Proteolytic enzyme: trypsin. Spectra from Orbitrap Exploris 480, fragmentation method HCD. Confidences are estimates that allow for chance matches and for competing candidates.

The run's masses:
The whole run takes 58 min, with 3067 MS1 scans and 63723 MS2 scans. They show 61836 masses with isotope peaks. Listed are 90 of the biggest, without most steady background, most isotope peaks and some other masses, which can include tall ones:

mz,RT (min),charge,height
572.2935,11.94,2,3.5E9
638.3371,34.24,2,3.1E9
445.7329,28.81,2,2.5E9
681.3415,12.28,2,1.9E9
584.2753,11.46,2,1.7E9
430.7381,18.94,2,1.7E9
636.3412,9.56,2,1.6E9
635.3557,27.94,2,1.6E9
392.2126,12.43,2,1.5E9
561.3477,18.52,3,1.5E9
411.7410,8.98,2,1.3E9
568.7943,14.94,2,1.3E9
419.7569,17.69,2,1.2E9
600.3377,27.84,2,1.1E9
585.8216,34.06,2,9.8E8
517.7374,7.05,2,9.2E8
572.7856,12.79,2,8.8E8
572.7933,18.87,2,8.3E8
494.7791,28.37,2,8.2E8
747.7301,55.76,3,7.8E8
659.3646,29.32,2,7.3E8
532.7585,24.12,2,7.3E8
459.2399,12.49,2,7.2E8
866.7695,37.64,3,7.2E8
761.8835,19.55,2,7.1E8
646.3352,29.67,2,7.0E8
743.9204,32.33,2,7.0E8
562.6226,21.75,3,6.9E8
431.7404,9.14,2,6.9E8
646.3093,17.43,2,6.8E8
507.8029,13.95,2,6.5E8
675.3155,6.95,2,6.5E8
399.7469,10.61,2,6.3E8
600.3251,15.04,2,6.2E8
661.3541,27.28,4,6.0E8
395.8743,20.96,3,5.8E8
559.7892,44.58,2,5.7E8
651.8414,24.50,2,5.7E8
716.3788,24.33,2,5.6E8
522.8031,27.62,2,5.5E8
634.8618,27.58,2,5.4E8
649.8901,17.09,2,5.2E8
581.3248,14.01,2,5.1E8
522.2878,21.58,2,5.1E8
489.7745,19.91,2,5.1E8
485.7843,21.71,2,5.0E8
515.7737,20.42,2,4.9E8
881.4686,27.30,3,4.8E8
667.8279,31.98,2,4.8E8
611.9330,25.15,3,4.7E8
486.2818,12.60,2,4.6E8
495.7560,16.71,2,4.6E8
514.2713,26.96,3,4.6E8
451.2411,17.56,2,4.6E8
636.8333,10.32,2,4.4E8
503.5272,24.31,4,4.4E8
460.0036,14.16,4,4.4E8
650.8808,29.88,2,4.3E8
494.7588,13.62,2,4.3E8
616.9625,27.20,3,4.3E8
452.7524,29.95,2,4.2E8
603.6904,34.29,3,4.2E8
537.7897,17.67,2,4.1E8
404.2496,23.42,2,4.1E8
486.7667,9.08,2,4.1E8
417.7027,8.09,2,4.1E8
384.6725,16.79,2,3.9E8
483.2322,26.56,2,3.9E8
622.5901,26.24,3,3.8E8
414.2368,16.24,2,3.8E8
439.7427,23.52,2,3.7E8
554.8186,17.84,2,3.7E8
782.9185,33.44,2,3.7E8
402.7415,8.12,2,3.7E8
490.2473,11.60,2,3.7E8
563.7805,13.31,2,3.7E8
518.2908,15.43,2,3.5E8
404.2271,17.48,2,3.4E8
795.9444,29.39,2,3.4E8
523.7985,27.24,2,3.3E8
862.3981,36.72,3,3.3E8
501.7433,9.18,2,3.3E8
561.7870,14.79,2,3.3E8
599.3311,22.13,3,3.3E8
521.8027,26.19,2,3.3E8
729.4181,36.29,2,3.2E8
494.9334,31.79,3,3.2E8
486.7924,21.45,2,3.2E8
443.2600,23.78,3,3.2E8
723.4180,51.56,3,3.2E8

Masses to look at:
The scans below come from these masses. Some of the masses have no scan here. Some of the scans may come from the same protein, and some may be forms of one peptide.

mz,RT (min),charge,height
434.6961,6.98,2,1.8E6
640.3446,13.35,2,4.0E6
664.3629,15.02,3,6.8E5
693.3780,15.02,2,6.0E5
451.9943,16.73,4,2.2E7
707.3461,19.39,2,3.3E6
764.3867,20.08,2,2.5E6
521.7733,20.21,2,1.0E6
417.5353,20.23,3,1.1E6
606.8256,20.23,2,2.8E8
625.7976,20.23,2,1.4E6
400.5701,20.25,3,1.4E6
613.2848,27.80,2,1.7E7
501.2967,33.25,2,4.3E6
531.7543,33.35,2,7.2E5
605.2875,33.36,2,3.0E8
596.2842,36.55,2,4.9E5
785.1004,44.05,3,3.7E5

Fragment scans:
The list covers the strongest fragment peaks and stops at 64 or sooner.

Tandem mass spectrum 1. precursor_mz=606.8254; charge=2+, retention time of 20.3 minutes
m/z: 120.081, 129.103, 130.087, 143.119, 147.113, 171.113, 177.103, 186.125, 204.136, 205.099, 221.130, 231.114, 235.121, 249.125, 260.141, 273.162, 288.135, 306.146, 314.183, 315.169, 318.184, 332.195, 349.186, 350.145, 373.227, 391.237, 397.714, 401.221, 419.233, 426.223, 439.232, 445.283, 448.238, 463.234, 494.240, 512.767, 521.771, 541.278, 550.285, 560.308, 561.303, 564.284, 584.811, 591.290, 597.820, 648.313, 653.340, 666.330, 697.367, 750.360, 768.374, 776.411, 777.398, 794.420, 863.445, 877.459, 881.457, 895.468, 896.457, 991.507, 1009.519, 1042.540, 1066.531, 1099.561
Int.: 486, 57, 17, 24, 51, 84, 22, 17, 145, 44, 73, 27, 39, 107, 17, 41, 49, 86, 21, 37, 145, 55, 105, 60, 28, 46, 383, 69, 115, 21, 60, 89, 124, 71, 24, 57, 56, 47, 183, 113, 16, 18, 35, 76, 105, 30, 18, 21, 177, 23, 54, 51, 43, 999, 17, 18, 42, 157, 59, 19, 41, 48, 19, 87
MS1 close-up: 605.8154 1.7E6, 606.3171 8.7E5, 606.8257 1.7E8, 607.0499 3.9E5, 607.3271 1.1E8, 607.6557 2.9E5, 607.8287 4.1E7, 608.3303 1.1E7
Annotation: 147.113 y1 | 204.136 y2 | 332.195 y3 | 445.283 y4 | 560.308 y5 | 697.367 y6 | 349.186 y6^2+ | 794.420 y7 | 397.714 y7^2+ | 895.468 y8 | 448.238 y8^2+ | 1042.540 y9 | 521.771 y9^2+ | 1099.561 y10 | 550.285 y10^2+ | 171.113 b2 | 318.184 b3 | 419.233 b4 | 653.340 b6 | 768.374 b7 | 881.457 b8 | 1009.519 b9 | 1066.531 b10 | 129.103 y1-H2O | 130.087 y1-NH3 | 186.125 y2-H2O | 314.183 y3-H2O | 315.169 y3-NH3 | 776.411 y7-H2O | 777.398 y7-NH3 | 877.459 y8-H2O | 439.232 y8-H2O^2+ | 512.767 y9-H2O^2+ | 541.278 y10-H2O^2+ | 401.221 b4-H2O | 750.360 b7-H2O | 863.445 b8-H2O | 991.507 b9-H2O | 143.119 a2 | 391.237 a4 | 597.820 prec-H2O^2+ | 177.103 internal GF-CO | 205.099 internal GF | 221.130 internal FT-CO | 231.114 internal FT-H2O | 235.121 internal PH | 249.125 internal FT | 288.135 internal GFT-H2O | 306.146 internal GFT | 350.145 internal PHD | 463.234 internal PHDI | 494.240 internal HDIQ | 591.290 internal PHDIQ | 648.313 internal PHDIQG | 120.081 imm F
Peptide: LGFTPHDIQGK
Reliability: 99%
From: Heterodisulfide reductase subunit C (C3Y92_00555, A0A4P6HL63, Solidesulfovibrio carbinolicus)

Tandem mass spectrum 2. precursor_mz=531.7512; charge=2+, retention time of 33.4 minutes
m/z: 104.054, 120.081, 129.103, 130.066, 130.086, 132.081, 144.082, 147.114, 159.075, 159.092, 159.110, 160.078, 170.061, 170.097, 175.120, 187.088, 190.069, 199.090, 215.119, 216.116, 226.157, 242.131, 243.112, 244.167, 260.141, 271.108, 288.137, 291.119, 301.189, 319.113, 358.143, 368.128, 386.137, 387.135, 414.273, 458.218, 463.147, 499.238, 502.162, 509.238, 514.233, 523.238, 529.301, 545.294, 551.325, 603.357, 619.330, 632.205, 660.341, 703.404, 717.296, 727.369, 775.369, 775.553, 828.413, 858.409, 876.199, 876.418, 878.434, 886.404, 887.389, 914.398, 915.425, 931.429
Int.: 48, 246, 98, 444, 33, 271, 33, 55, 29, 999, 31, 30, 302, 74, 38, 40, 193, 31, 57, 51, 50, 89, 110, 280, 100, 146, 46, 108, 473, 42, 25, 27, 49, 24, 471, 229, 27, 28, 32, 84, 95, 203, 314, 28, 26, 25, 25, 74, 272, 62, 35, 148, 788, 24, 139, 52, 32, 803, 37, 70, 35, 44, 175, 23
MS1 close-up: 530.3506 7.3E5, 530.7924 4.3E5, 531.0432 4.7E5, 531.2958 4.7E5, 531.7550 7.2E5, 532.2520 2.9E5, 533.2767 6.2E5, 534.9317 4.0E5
Annotation: 147.114 y1 | 244.167 y2 | 301.189 y3 | 414.273 y4 | 529.301 y5 | 660.341 y6 | 775.369 y7 | 876.418 y8 | 288.137 b2 | 129.103 y1-H2O | 130.086 y1-NH3 | 226.157 y2-H2O | 858.409 y8-H2O | 260.141 a2 | 523.238 prec-NH3^2+ | 104.054 imm M | 159.092 imm W
Peptide: WTDMDLGPK
Reliability: 99%
From: Heterodisulfide reductase subunit C (C3Y92_00555, A0A4P6HL63, Solidesulfovibrio carbinolicus)

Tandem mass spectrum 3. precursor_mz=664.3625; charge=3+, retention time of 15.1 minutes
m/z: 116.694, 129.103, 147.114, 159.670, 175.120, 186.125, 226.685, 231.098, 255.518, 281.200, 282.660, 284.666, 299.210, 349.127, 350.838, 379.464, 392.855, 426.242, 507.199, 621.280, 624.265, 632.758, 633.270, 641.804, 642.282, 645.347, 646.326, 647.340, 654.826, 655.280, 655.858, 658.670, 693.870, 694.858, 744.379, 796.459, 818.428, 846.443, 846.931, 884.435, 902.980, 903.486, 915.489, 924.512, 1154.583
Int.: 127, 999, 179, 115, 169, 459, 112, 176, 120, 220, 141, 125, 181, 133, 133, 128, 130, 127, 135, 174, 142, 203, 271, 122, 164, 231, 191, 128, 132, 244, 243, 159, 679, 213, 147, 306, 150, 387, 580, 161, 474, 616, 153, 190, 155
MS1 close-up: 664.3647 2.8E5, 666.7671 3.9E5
Annotation: 175.120 y1 | 924.512 y8 | 645.347 y11^2+ | 693.870 y12^2+ | 846.443 y15^2+ | 902.980 y16^2+ | 186.125 b2 | 299.210 b3 | 281.200 b3-H2O | 903.486 y16^2+ isotope
Peptide: GKLGFTPHDIQGKEHVAR at M+1
Reliability: 90%
From: Heterodisulfide reductase subunit C (C3Y92_00555, A0A4P6HL63, Solidesulfovibrio carbinolicus)

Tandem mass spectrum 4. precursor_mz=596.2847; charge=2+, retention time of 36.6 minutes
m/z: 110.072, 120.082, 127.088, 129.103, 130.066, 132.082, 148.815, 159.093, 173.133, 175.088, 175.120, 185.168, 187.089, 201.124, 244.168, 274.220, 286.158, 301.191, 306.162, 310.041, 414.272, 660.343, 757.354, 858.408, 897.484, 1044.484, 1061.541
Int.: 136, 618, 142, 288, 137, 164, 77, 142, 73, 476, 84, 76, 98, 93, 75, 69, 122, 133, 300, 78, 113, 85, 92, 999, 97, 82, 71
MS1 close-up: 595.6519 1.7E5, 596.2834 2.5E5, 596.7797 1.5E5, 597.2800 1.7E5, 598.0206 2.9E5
Compared with scan 2, this peptide measures about 129.07 Da heavier. The peaks in common include scan 2's y2, y3, y4 and y6.
Annotation: 244.168 y2 | 301.191 y3 | 414.272 y4 | 660.343 y6 | 757.354 y7 | 858.408 y8 | 1044.484 y9 | 129.103 y1-H2O | 306.162 a2 | 120.082 imm F | 159.093 imm W
Peptide: FWTD[Dehydrated]MDLGPK
Reliability: 75%
Other candidates: FWT[Dehydrated]DMDLGPK (prob. 10%)
Localization is not certain.
From: Heterodisulfide reductase subunit C (C3Y92_00555, A0A4P6HL63, Solidesulfovibrio carbinolicus)

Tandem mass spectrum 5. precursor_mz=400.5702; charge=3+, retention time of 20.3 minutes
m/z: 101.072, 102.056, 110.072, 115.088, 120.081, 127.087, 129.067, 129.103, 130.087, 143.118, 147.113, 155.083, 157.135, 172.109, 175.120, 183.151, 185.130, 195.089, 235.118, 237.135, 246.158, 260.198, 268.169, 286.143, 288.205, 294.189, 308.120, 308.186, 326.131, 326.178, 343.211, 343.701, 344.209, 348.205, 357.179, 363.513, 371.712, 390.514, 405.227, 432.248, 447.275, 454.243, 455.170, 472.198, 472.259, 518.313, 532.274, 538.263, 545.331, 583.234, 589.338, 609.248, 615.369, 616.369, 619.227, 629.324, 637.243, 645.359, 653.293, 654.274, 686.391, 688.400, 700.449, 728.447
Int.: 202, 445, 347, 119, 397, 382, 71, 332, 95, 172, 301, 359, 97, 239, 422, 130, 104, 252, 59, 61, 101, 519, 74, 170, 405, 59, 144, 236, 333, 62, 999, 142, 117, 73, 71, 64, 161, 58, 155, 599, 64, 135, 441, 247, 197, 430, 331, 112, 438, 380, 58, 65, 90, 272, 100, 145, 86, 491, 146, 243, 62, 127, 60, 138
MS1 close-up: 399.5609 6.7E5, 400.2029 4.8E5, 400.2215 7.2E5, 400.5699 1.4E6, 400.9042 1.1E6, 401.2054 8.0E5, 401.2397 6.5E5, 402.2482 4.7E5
Annotation: 175.120 y1 | 246.158 y2 | 343.211 y3 | 172.109 y3^2+ | 472.259 y4 | 348.205 b3 | 447.275 b4 | 518.313 b5 | 615.369 b6 | 308.186 b6^2+ | 728.447 b7 | 454.243 y4-H2O | 183.151 a2 | 268.169 internal VAP | 405.227 internal PHVA | 102.056 imm E | 110.072 imm H
Peptide: LPHVAPLEPAR
Reliability: 99%
From: Hydrogenase (C3Y92_16520, A0A4P6I469, Solidesulfovibrio carbinolicus)
Another precursor seems to contribute: HGMEQALGDLK (3+, m/z 400.20): 147.113 y1 | 195.089 b2 | 260.198 y2 | 326.131 b3 | 432.248 y4 | 545.331 y5 | 583.234 b5 | 616.369 y6 | 654.274 b6

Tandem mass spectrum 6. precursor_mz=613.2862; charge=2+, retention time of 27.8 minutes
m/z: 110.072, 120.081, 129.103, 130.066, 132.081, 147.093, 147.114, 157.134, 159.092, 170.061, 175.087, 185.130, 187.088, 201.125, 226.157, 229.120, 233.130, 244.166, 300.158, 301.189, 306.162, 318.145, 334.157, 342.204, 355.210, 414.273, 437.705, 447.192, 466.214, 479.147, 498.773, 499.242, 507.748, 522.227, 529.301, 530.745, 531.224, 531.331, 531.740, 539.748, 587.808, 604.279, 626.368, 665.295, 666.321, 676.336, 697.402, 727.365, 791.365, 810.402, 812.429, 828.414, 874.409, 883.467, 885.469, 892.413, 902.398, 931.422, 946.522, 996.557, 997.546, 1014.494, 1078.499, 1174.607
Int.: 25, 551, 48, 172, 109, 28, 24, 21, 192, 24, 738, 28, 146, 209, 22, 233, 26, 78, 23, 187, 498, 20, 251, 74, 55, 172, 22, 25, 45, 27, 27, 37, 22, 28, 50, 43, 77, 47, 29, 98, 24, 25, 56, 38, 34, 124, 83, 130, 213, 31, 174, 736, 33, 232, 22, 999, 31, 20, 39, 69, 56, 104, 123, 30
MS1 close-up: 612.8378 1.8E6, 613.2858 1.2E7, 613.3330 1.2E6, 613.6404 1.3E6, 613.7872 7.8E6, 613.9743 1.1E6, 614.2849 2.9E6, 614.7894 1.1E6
Compared with scan 2, the neutral mass is about 163.07 Da heavier. The peaks in common include that scan's y1, y2, y3, y4 and y5.
Annotation: 147.114 y1 | 244.166 y2 | 301.189 y3 | 414.273 y4 | 529.301 y5 | 676.336 y6 | 791.365 y7 | 892.413 y8 | 1078.499 y9 | 539.748 y9^2+ | 334.157 b2 | 129.103 y1-H2O | 226.157 y2-H2O | 727.365 y7-CH4SO | 828.414 y8-CH4SO | 874.409 y8-H2O | 437.705 y8-H2O^2+ | 1014.494 y9-CH4SO | 507.748 y9-CH4SO^2+ | 530.745 y9-H2O^2+ | 306.162 a2 | 604.279 prec-H2O^2+ | 201.125 internal DL-CO | 229.120 internal DL | 479.147 internal TDM[Oxidation]D | 120.081 imm F | 159.092 imm W
Peptide: FWTDM[Oxidation]DLGPK
Reliability: 99%
From: Heterodisulfide reductase subunit C (C3Y92_00555, A0A4P6HL63, Solidesulfovibrio carbinolicus)

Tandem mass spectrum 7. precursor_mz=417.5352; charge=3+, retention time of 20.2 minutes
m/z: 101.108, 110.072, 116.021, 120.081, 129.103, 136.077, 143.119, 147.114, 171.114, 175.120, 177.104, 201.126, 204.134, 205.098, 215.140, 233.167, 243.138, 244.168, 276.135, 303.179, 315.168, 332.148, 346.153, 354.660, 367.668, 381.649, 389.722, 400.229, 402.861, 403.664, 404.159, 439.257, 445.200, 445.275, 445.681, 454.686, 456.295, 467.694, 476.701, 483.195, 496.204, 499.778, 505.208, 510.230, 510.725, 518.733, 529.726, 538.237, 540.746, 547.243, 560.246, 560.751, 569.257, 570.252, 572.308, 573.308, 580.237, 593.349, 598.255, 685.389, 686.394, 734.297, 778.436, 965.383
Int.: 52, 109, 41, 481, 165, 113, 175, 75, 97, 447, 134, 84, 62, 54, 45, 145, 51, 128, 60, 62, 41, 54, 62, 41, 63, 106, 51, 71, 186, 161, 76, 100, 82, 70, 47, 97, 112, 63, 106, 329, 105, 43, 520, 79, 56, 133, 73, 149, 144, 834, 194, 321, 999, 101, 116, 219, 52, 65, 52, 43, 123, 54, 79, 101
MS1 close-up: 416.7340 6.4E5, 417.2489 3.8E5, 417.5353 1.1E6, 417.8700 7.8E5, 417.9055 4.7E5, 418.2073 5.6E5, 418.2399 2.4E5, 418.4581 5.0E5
Against scan 1, this peptide measures about 37.95 Da heavier. Recurring here: scan 1's b2, y1, y2 and y4. Moved by the same mass, divided by the ion's charge: scan 1's y5 to 598.255, y9^2+ to 540.746, y10^2+ to 569.257.
Annotation: 147.114 y1 | 204.134 y2 | 445.275 y4 | 598.255 y5 | 540.746 y9^2+ | 569.257 y10^2+ | 171.114 b2 | 403.664 b7^2+ | 129.103 y1-H2O | 315.168 y3-NH3 | 580.237 y5-H2O | 560.246 y10-H2O^2+ | 143.119 a2 | 101.108 imm K | 110.072 imm H | 120.081 imm F
Peptide: LGFTPHDIQGK plus a calcium ion in place of two protons (+37.947 Da), site not determined
Reliability: 90%
From: Heterodisulfide reductase subunit C (C3Y92_00555, A0A4P6HL63, Solidesulfovibrio carbinolicus)

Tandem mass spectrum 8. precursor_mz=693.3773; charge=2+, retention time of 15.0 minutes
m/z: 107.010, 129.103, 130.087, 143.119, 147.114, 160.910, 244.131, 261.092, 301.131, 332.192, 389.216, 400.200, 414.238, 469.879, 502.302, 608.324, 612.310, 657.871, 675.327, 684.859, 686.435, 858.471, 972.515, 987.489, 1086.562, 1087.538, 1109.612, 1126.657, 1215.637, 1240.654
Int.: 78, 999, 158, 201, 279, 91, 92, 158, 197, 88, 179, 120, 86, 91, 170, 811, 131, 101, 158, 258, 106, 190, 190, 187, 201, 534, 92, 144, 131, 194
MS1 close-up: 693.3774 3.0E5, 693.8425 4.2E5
Annotation: 147.114 y1 | 332.192 y3 | 389.216 y4 | 502.302 y5 | 858.471 y9 | 972.515 y10 | 1087.538 y11 | 1215.637 y12 | 608.324 y12^2+ | 414.238 b4 | 129.103 y1-H2O | 130.087 y1-NH3 | 143.119 a2 | 684.859 prec-NH3^2+ | 244.131 internal KD
Peptide: AVKDNGDAILGNAK
Reliability: 99%
From: Acid phosphatase (C3Y92_07645, A0A4P6HPL4, Solidesulfovibrio carbinolicus)

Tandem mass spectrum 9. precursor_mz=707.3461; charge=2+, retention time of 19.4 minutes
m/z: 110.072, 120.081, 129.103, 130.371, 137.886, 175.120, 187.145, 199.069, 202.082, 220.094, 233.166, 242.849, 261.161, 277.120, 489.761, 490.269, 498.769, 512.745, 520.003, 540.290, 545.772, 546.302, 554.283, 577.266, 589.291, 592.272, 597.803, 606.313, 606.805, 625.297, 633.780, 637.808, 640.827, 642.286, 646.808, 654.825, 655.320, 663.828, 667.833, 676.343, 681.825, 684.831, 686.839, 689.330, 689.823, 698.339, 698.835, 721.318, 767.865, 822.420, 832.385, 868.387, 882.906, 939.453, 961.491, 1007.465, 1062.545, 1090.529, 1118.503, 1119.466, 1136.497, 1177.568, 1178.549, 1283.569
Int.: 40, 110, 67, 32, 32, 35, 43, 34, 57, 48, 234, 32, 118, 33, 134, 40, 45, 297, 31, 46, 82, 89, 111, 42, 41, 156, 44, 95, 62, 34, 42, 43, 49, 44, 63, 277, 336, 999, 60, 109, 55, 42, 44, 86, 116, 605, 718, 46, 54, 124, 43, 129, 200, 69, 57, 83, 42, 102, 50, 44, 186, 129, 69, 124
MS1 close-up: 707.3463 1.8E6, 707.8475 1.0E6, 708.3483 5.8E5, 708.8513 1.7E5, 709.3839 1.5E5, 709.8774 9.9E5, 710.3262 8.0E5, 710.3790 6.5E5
Annotation: 220.094 y2 | 592.272 y5 | 721.318 y6 | 868.387 y7 | 512.745 y8^2+ | 577.266 y9^2+ | 261.161 b2 | 546.302 b4 | 822.420 b6 | 489.761 b7^2+ | 554.283 b8^2+ | 597.803 b9^2+ | 654.825 b10^2+ | 202.082 y2-H2O | 1007.465 y8-NH3 | 1136.497 y9-NH3 | 1283.569 y10-NH3 | 642.286 y10-NH3^2+ | 676.343 b5-NH3 | 961.491 b7-NH3 | 1090.529 b8-NH3 | 545.772 b8-NH3^2+ | 1177.568 b9-NH3 | 589.291 b9-NH3^2+ | 233.166 a2 | 698.339 prec-H2O^2+ | 698.835 prec-NH3^2+ | 277.120 internal FE | 120.081 imm F
Peptide: IFERFERESNS
Reliability: 99%
From: Heterodisulfide reductase subunit C (C3Y92_00555, A0A4P6HL63, Solidesulfovibrio carbinolicus)

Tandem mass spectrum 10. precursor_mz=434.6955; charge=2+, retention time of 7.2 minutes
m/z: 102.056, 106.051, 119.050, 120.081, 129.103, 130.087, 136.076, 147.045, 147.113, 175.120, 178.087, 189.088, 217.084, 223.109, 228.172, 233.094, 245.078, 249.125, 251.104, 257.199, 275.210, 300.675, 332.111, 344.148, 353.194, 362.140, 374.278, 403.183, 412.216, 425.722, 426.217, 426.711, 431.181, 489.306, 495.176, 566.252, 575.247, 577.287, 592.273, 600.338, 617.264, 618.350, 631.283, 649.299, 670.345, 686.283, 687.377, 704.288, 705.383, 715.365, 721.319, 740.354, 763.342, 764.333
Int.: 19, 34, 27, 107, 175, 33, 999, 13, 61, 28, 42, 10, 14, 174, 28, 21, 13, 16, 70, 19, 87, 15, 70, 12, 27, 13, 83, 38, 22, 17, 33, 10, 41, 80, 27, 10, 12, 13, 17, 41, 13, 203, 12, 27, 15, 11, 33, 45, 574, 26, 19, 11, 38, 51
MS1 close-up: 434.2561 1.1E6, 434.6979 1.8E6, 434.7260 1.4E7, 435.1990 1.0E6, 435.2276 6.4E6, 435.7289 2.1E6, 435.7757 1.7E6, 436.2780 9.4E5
Annotation: 106.051 y1 | 592.273 y5 | 721.319 y6 | 649.299 b5 | 763.342 b6 | 575.247 y5-NH3 | 704.288 y6-NH3 | 631.283 b5-H2O | 249.125 a2 | 102.056 imm E | 120.081 imm F
Peptide: FERESNS
Reliability: 90%
From: Heterodisulfide reductase subunit C (C3Y92_00555, A0A4P6HL63, Solidesulfovibrio carbinolicus)
Another precursor seems to contribute: YSEDVKK (2+, m/z 434.73): 147.113 y1 | 251.104 b2 | 275.210 y2 | 374.278 y3 | 489.306 y4 | 495.176 b4 | 618.350 y5 | 705.383 y6

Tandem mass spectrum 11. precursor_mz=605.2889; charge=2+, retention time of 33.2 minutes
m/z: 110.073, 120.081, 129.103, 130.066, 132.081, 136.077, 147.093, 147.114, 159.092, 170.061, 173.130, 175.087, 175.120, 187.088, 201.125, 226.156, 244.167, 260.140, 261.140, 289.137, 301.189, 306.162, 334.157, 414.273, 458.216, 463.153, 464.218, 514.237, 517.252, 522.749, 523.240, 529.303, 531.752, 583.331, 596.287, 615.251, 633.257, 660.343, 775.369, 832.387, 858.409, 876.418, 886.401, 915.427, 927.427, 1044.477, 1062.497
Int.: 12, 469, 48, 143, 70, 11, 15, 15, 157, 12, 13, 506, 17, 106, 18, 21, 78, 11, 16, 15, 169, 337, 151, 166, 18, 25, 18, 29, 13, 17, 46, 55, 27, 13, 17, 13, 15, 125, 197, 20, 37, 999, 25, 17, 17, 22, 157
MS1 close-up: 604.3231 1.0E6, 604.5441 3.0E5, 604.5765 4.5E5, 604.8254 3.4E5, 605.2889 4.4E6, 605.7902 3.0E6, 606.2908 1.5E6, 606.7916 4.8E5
Relative to scan 6, the neutral mass is about 15.99 Da lighter. The peaks in common include scan 6's b2, y1, y2, y3, y4 and y5. Moved by the same mass, divided by the ion's charge: that scan's y6 to 660.343, y7 to 775.369, y8 to 876.418, y9 to 1062.497, y9^2+ to 531.752.
Annotation: 147.114 y1 | 244.167 y2 | 301.189 y3 | 414.273 y4 | 529.303 y5 | 660.343 y6 | 775.369 y7 | 876.418 y8 | 1062.497 y9 | 531.752 y9^2+ | 334.157 b2 | 129.103 y1-H2O | 226.156 y2-H2O | 858.409 y8-H2O | 522.749 y9-H2O^2+ | 523.240 y9-NH3^2+ | 306.162 a2 | 596.287 prec-H2O^2+ | 463.153 internal TDMD | 120.081 imm F | 159.092 imm W
Peptide: FWTDMDLGPK
Reliability: 99%
From: Heterodisulfide reductase subunit C (C3Y92_00555, A0A4P6HL63, Solidesulfovibrio carbinolicus)

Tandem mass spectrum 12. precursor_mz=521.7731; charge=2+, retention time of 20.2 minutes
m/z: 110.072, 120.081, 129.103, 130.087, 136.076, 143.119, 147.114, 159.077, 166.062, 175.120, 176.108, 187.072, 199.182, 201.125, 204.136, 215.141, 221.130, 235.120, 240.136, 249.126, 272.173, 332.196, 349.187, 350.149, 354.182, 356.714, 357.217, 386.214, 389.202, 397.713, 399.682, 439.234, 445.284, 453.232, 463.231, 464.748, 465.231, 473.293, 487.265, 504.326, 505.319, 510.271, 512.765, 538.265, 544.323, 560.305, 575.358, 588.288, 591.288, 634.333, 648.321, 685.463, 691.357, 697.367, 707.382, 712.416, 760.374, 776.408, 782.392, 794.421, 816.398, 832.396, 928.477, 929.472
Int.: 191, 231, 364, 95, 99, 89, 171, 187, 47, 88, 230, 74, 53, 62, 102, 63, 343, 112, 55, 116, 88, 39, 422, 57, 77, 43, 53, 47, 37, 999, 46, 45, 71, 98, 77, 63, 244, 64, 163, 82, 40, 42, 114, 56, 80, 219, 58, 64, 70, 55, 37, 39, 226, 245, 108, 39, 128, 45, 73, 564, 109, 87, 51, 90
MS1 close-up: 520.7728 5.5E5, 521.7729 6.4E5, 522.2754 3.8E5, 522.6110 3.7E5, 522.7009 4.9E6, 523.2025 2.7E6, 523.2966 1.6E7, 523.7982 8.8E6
Relative to scan 1, the neutral mass is about 170.10 Da lighter. The two peak together, so the shorter may have broken off the longer in the ion source. Shared peaks include that scan's y2, y3, y4, y5, y6, y6^2+, y7 and y7^2+. Shifted by that mass: that scan's b4 to 249.126 (b2 here).
Annotation: 147.114 y1 | 204.136 y2 | 332.196 y3 | 445.284 y4 | 560.305 y5 | 697.367 y6 | 349.187 y6^2+ | 794.421 y7 | 397.713 y7^2+ | 249.126 b2 | 129.103 y1-H2O | 130.087 y1-NH3 | 776.408 y7-H2O | 389.202 y7-NH3^2+ | 439.234 y8-H2O^2+ | 465.231 b4-H2O | 221.130 a2 | 512.765 prec-H2O^2+ | 235.120 internal PH | 350.149 internal PHD | 463.231 internal PHDI | 591.288 internal PHDIQ | 110.072 imm H | 120.081 imm F
Peptide: FTPHDIQGK
Reliability: 99%
From: Heterodisulfide reductase subunit C (C3Y92_00555, A0A4P6HL63, Solidesulfovibrio carbinolicus)

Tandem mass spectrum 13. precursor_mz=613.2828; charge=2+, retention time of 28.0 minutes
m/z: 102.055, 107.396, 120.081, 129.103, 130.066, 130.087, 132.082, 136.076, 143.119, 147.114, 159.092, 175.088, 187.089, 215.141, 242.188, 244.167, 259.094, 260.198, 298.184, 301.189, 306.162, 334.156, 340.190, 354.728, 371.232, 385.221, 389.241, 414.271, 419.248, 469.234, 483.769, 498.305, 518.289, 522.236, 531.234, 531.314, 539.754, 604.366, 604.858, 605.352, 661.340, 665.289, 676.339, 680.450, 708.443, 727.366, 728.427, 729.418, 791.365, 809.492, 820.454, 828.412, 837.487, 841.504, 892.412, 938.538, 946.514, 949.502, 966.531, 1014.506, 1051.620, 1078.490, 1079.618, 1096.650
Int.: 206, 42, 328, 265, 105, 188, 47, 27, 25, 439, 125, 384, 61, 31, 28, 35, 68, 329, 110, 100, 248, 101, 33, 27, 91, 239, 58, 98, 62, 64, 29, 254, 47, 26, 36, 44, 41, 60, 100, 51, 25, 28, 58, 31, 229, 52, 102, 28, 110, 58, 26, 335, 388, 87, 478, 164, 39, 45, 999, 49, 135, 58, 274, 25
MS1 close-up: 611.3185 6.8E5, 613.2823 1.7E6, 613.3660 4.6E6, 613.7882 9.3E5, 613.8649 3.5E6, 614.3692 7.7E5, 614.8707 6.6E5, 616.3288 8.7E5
The same precursor as scan 6 and at about the same time. Recurring here: that scan's y2, y3, y4, y6, y7, y8, y9 and y9^2+.
Annotation: 147.114 y1 | 244.167 y2 | 301.189 y3 | 414.271 y4 | 676.339 y6 | 791.365 y7 | 892.412 y8 | 1078.490 y9 | 539.754 y9^2+ | 334.156 b2 | 129.103 y1-H2O | 130.087 y1-NH3 | 727.366 y7-CH4SO | 828.412 y8-CH4SO | 531.234 y9-NH3^2+ | 306.162 a2 | 120.081 imm F | 159.092 imm W
Peptide: FWTDM[Oxidation]DLGPK
Reliability: 99%
From: Heterodisulfide reductase subunit C (C3Y92_00555, A0A4P6HL63, Solidesulfovibrio carbinolicus)
Another precursor seems to contribute: RLDIPLEEIK (2+, m/z 613.37): 260.198 y2 | 385.221 b3 | 389.241 y3 | 498.305 b4 | 708.443 b6 | 728.427 y6 | 837.487 b7 | 841.504 y7 | 966.531 b8 | 1079.618 b9

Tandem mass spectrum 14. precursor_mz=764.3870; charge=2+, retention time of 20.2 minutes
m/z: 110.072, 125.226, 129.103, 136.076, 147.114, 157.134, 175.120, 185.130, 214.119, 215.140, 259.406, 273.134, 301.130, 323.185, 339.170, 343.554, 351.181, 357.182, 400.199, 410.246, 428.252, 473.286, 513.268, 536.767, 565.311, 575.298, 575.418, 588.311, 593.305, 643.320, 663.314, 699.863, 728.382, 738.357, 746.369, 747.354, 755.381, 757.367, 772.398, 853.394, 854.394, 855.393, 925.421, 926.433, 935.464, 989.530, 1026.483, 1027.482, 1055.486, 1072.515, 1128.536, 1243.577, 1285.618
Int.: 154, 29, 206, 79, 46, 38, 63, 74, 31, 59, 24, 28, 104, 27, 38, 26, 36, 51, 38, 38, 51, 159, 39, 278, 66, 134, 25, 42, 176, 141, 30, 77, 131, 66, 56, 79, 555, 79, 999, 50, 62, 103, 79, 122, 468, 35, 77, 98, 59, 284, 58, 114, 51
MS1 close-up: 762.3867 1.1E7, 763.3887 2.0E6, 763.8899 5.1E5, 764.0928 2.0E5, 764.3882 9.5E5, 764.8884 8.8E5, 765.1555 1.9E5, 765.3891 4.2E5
Annotation: 175.120 y1 | 473.286 y5 | 588.311 y6 | 772.398 y8 | 935.464 y9 | 1072.515 y10 | 536.767 y10^2+ | 1285.618 y13 | 643.320 y13^2+ | 699.863 y14^2+ | 357.182 b4 | 593.305 b6 | 1055.486 b10 | 339.170 b4-H2O | 575.298 b6-H2O | 738.357 b7-H2O | 215.140 a2 | 565.311 a6 | 1027.482 a10 | 755.381 prec-H2O^2+ | 214.119 internal GGV | 273.134 internal HY-CO | 301.130 internal HY | 351.181 internal GGVH | 400.199 internal VHY | 110.072 imm H | 136.076 imm Y
Peptide: EIGGVHYPSDVAAGR
Reliability: 99%
From: Acid phosphatase (C3Y92_07645, A0A4P6HPL4, Solidesulfovibrio carbinolicus)

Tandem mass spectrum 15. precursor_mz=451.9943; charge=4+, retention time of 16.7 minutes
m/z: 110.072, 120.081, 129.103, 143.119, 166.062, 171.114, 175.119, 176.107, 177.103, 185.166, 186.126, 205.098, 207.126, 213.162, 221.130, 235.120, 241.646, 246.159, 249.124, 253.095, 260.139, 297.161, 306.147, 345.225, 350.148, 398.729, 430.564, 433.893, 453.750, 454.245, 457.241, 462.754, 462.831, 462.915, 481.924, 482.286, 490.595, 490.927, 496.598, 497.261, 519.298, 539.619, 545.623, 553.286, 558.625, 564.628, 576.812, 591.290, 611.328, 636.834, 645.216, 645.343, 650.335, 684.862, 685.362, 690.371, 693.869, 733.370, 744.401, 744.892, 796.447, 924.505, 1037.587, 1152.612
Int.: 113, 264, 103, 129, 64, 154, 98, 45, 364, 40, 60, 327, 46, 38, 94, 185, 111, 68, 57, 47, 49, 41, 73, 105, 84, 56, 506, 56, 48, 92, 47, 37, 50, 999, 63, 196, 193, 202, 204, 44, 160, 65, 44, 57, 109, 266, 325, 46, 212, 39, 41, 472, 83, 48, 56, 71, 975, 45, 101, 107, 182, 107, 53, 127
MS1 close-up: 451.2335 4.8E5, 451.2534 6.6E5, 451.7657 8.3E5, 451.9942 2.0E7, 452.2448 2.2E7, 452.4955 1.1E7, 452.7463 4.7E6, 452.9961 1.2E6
Compared with scan 1, this peptide measures about 592.31 Da heavier. Recurring here: that scan's b2. Shifted by that mass, divided by the ion's charge: that scan's y2 to 796.447 (y7 here), y3 to 924.505 (y8 here), y4 to 1037.587 (y9 here), y5 to 1152.612 (y10 here), y6^2+ to 645.343 (y11^2+ here).
Annotation: 175.119 y1 | 246.159 y2 | 345.225 y3 | 482.286 y4 | 241.646 y4^2+ | 611.328 y5 | 796.447 y7 | 398.729 y7^2+ | 924.505 y8 | 462.754 y8^2+ | 1037.587 y9 | 519.298 y9^2+ | 1152.612 y10 | 576.812 y10^2+ | 645.343 y11^2+ | 430.564 y11^3+ | 693.869 y12^2+ | 462.915 y12^3+ | 744.401 y13^2+ | 496.598 y13^3+ | 545.623 y14^3+ | 564.628 y15^3+ | 171.114 b2 | 297.161 y5-H2O^2+ | 453.750 y8-H2O^2+ | 454.245 y8-NH3^2+ | 636.834 y11-NH3^2+ | 684.862 y12-H2O^2+ | 685.362 y12-NH3^2+ | 143.119 a2 | 177.103 internal GF-CO | 186.126 internal GK | 205.098 internal GF | 207.126 internal PH-CO | 221.130 internal FT-CO | 235.120 internal PH | 249.124 internal FT | 253.095 internal HD | 306.147 internal GFT | 350.148 internal PHD | 591.290 internal PHDIQ | 110.072 imm H | 120.081 imm F
Peptide: LGFTPHDIQGKEHVAR
Reliability: 99%
From: Heterodisulfide reductase subunit C (C3Y92_00555, A0A4P6HL63, Solidesulfovibrio carbinolicus)

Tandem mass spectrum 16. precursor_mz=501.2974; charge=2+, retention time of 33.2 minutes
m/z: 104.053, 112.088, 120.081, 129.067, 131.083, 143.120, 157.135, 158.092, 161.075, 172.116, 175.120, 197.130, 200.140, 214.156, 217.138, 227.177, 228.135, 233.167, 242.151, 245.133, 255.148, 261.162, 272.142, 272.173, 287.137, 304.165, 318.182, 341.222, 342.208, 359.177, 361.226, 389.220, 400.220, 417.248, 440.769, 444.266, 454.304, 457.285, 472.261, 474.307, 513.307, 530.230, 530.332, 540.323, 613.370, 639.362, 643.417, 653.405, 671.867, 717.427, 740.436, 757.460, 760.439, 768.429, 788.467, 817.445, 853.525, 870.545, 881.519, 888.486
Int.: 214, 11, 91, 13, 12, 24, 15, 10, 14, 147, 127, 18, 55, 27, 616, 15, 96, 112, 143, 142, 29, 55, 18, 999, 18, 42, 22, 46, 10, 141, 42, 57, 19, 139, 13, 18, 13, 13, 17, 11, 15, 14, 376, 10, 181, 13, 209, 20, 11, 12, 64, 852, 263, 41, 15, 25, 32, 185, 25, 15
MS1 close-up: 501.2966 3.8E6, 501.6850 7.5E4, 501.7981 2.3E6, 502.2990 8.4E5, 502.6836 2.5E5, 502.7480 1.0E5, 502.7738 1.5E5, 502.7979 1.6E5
Annotation: 175.120 y1 | 304.165 y2 | 417.248 y3 | 530.332 y4 | 643.417 y5 | 757.460 y6 | 870.545 y7 | 245.133 b2 | 359.177 b3 | 472.261 b4 | 158.092 y1-NH3 | 287.137 y2-NH3 | 400.220 y3-NH3 | 513.307 y4-NH3 | 740.436 y6-NH3 | 853.525 y7-NH3 | 217.138 a2 | 444.266 a4 | 200.140 internal LN-CO | 227.177 internal IL | 228.135 internal LN | 341.222 internal LNI | 454.304 internal LNIL | 104.053 imm M | 112.088 imm R-NH3
Peptide: MLNILLER
Reliability: 99%
From: Hydrogenase (C3Y92_16520, A0A4P6I469, Solidesulfovibrio carbinolicus)

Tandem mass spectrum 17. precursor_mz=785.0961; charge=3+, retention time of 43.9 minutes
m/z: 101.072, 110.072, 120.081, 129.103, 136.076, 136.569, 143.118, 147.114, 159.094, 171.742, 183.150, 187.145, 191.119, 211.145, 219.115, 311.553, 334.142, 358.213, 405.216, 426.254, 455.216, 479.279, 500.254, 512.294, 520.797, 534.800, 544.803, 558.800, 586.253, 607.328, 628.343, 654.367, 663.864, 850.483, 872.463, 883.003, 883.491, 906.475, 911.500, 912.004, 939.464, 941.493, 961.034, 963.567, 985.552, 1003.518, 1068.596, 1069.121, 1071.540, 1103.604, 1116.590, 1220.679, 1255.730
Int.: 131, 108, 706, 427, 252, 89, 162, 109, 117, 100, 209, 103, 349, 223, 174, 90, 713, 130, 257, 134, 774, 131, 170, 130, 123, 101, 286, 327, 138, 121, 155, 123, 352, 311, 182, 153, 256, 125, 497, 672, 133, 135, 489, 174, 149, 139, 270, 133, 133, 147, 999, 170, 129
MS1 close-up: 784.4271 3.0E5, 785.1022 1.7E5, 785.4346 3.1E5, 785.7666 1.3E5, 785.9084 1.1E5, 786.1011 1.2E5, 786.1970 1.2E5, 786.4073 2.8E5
Annotation: 147.114 y1 | 512.294 y4 | 654.367 y6 | 850.483 y8 | 963.567 y9 | 883.003 y16^2+ | 911.500 y17^2+ | 961.034 y18^2+ | 1103.604 y21^2+ | 219.115 b2 | 334.142 b3 | 129.103 y1-H2O | 191.119 a2 | 101.072 imm Q | 120.081 imm F | 912.004 y17^2+ isotope
Peptide: FADVVGPQFTAEKLPVAAAFFK
Reliability: 99%
From: Acid phosphatase (C3Y92_07645, A0A4P6HPL4, Solidesulfovibrio carbinolicus)

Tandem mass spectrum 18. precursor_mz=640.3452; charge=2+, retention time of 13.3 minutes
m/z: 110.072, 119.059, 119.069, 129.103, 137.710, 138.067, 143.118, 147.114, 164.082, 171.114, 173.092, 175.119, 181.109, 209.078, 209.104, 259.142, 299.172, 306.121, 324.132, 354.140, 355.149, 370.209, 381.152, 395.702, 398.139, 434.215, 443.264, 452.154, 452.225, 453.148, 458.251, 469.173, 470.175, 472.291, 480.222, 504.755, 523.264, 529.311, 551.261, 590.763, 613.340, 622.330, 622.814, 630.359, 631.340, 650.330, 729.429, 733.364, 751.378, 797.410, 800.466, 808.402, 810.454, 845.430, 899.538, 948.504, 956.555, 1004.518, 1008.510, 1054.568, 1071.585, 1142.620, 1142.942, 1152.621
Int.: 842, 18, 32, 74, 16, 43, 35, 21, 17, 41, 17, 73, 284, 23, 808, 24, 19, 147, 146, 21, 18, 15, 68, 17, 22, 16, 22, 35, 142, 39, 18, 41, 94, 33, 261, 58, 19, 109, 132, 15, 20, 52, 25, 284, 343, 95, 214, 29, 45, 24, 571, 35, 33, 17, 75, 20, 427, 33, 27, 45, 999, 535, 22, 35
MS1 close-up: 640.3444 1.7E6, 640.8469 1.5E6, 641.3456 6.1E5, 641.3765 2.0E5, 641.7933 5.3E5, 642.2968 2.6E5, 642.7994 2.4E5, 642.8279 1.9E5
Annotation: 175.119 y1 | 472.291 y4 | 529.311 y5 | 630.359 y6 | 729.429 y7 | 800.466 y8 | 899.538 y9 | 956.555 y10 | 1071.585 y11 | 1142.620 y12 | 209.104 b2 | 324.132 b3 | 381.152 b4 | 480.222 b5 | 551.261 b6 | 650.330 b7 | 751.378 b8 | 808.402 b9 | 1004.518 b11 | 259.142 y2-NH3 | 306.121 b3-H2O | 733.364 b8-H2O | 395.702 b9-H2O^2+ | 181.109 a2 | 452.225 a5 | 523.264 a6 | 622.330 a7 | 631.340 prec-H2O^2+ | 143.118 internal VA-CO | 171.114 internal VA | 110.072 imm H
Peptide: HADGVAVTGPVTR
Reliability: 99%
From: Hydrogenase (C3Y92_16520, A0A4P6I469, Solidesulfovibrio carbinolicus)

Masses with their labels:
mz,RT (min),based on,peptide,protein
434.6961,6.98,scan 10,FERESNS,Heterodisulfide reductase subunit C (A0A4P6HL63)
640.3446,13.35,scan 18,HADGVAVTGPVTR,Hydrogenase (A0A4P6I469)
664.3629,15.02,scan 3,GKLGFTPHDIQGKEHVAR at M+1,Heterodisulfide reductase subunit C (A0A4P6HL63)
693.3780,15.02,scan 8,AVKDNGDAILGNAK,Acid phosphatase (A0A4P6HPL4)
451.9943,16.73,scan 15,LGFTPHDIQGKEHVAR,Heterodisulfide reductase subunit C (A0A4P6HL63)
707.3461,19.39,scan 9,IFERFERESNS,Heterodisulfide reductase subunit C (A0A4P6HL63)
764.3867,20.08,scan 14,EIGGVHYPSDVAAGR,Acid phosphatase (A0A4P6HPL4)
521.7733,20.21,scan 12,FTPHDIQGK,Heterodisulfide reductase subunit C (A0A4P6HL63)
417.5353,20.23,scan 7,"LGFTPHDIQGK and a calcium ion in place of two protons (+37.947 Da), position not fixed by the fragments",Heterodisulfide reductase subunit C (A0A4P6HL63)
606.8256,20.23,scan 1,LGFTPHDIQGK,Heterodisulfide reductase subunit C (A0A4P6HL63)
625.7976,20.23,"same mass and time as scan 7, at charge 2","LGFTPHDIQGK, carrying a calcium ion in place of two protons (+37.947 Da) at an undetermined site",Heterodisulfide reductase subunit C (A0A4P6HL63)
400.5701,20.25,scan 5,LPHVAPLEPAR,Hydrogenase (A0A4P6I469)
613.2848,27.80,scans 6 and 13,FWTDM[Oxidation]DLGPK,Heterodisulfide reductase subunit C (A0A4P6HL63)
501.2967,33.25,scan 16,MLNILLER,Hydrogenase (A0A4P6I469)
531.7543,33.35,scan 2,WTDMDLGPK,Heterodisulfide reductase subunit C (A0A4P6HL63)
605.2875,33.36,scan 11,FWTDMDLGPK,Heterodisulfide reductase subunit C (A0A4P6HL63)
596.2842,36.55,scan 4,FWTD[Dehydrated]MDLGPK (site uncertain),Heterodisulfide reductase subunit C (A0A4P6HL63)
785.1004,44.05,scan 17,FADVVGPQFTAEKLPVAAAFFK,Acid phosphatase (A0A4P6HPL4)

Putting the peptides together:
- Scans 1, 2, 3, 4, 6, 7, 9, 10, 11, 12, 13 and 15: 8 peptides of Heterodisulfide reductase subunit C (C3Y92_00555, A0A4P6HL63, Solidesulfovibrio carbinolicus). These scans cover residues 144-153 and 158-186 of its 186 residues.
- Scans 5, 16 and 18: 3 peptides of Hydrogenase (C3Y92_16520, A0A4P6I469, Solidesulfovibrio carbinolicus). These scans cover residues 1-8, 109-119 and 167-179 of its 258 residues.
- Scans 8, 14 and 17: 3 peptides of Acid phosphatase (C3Y92_07645, A0A4P6HPL4, Solidesulfovibrio carbinolicus). These scans cover residues 82-117 and 182-196 of its 231 residues.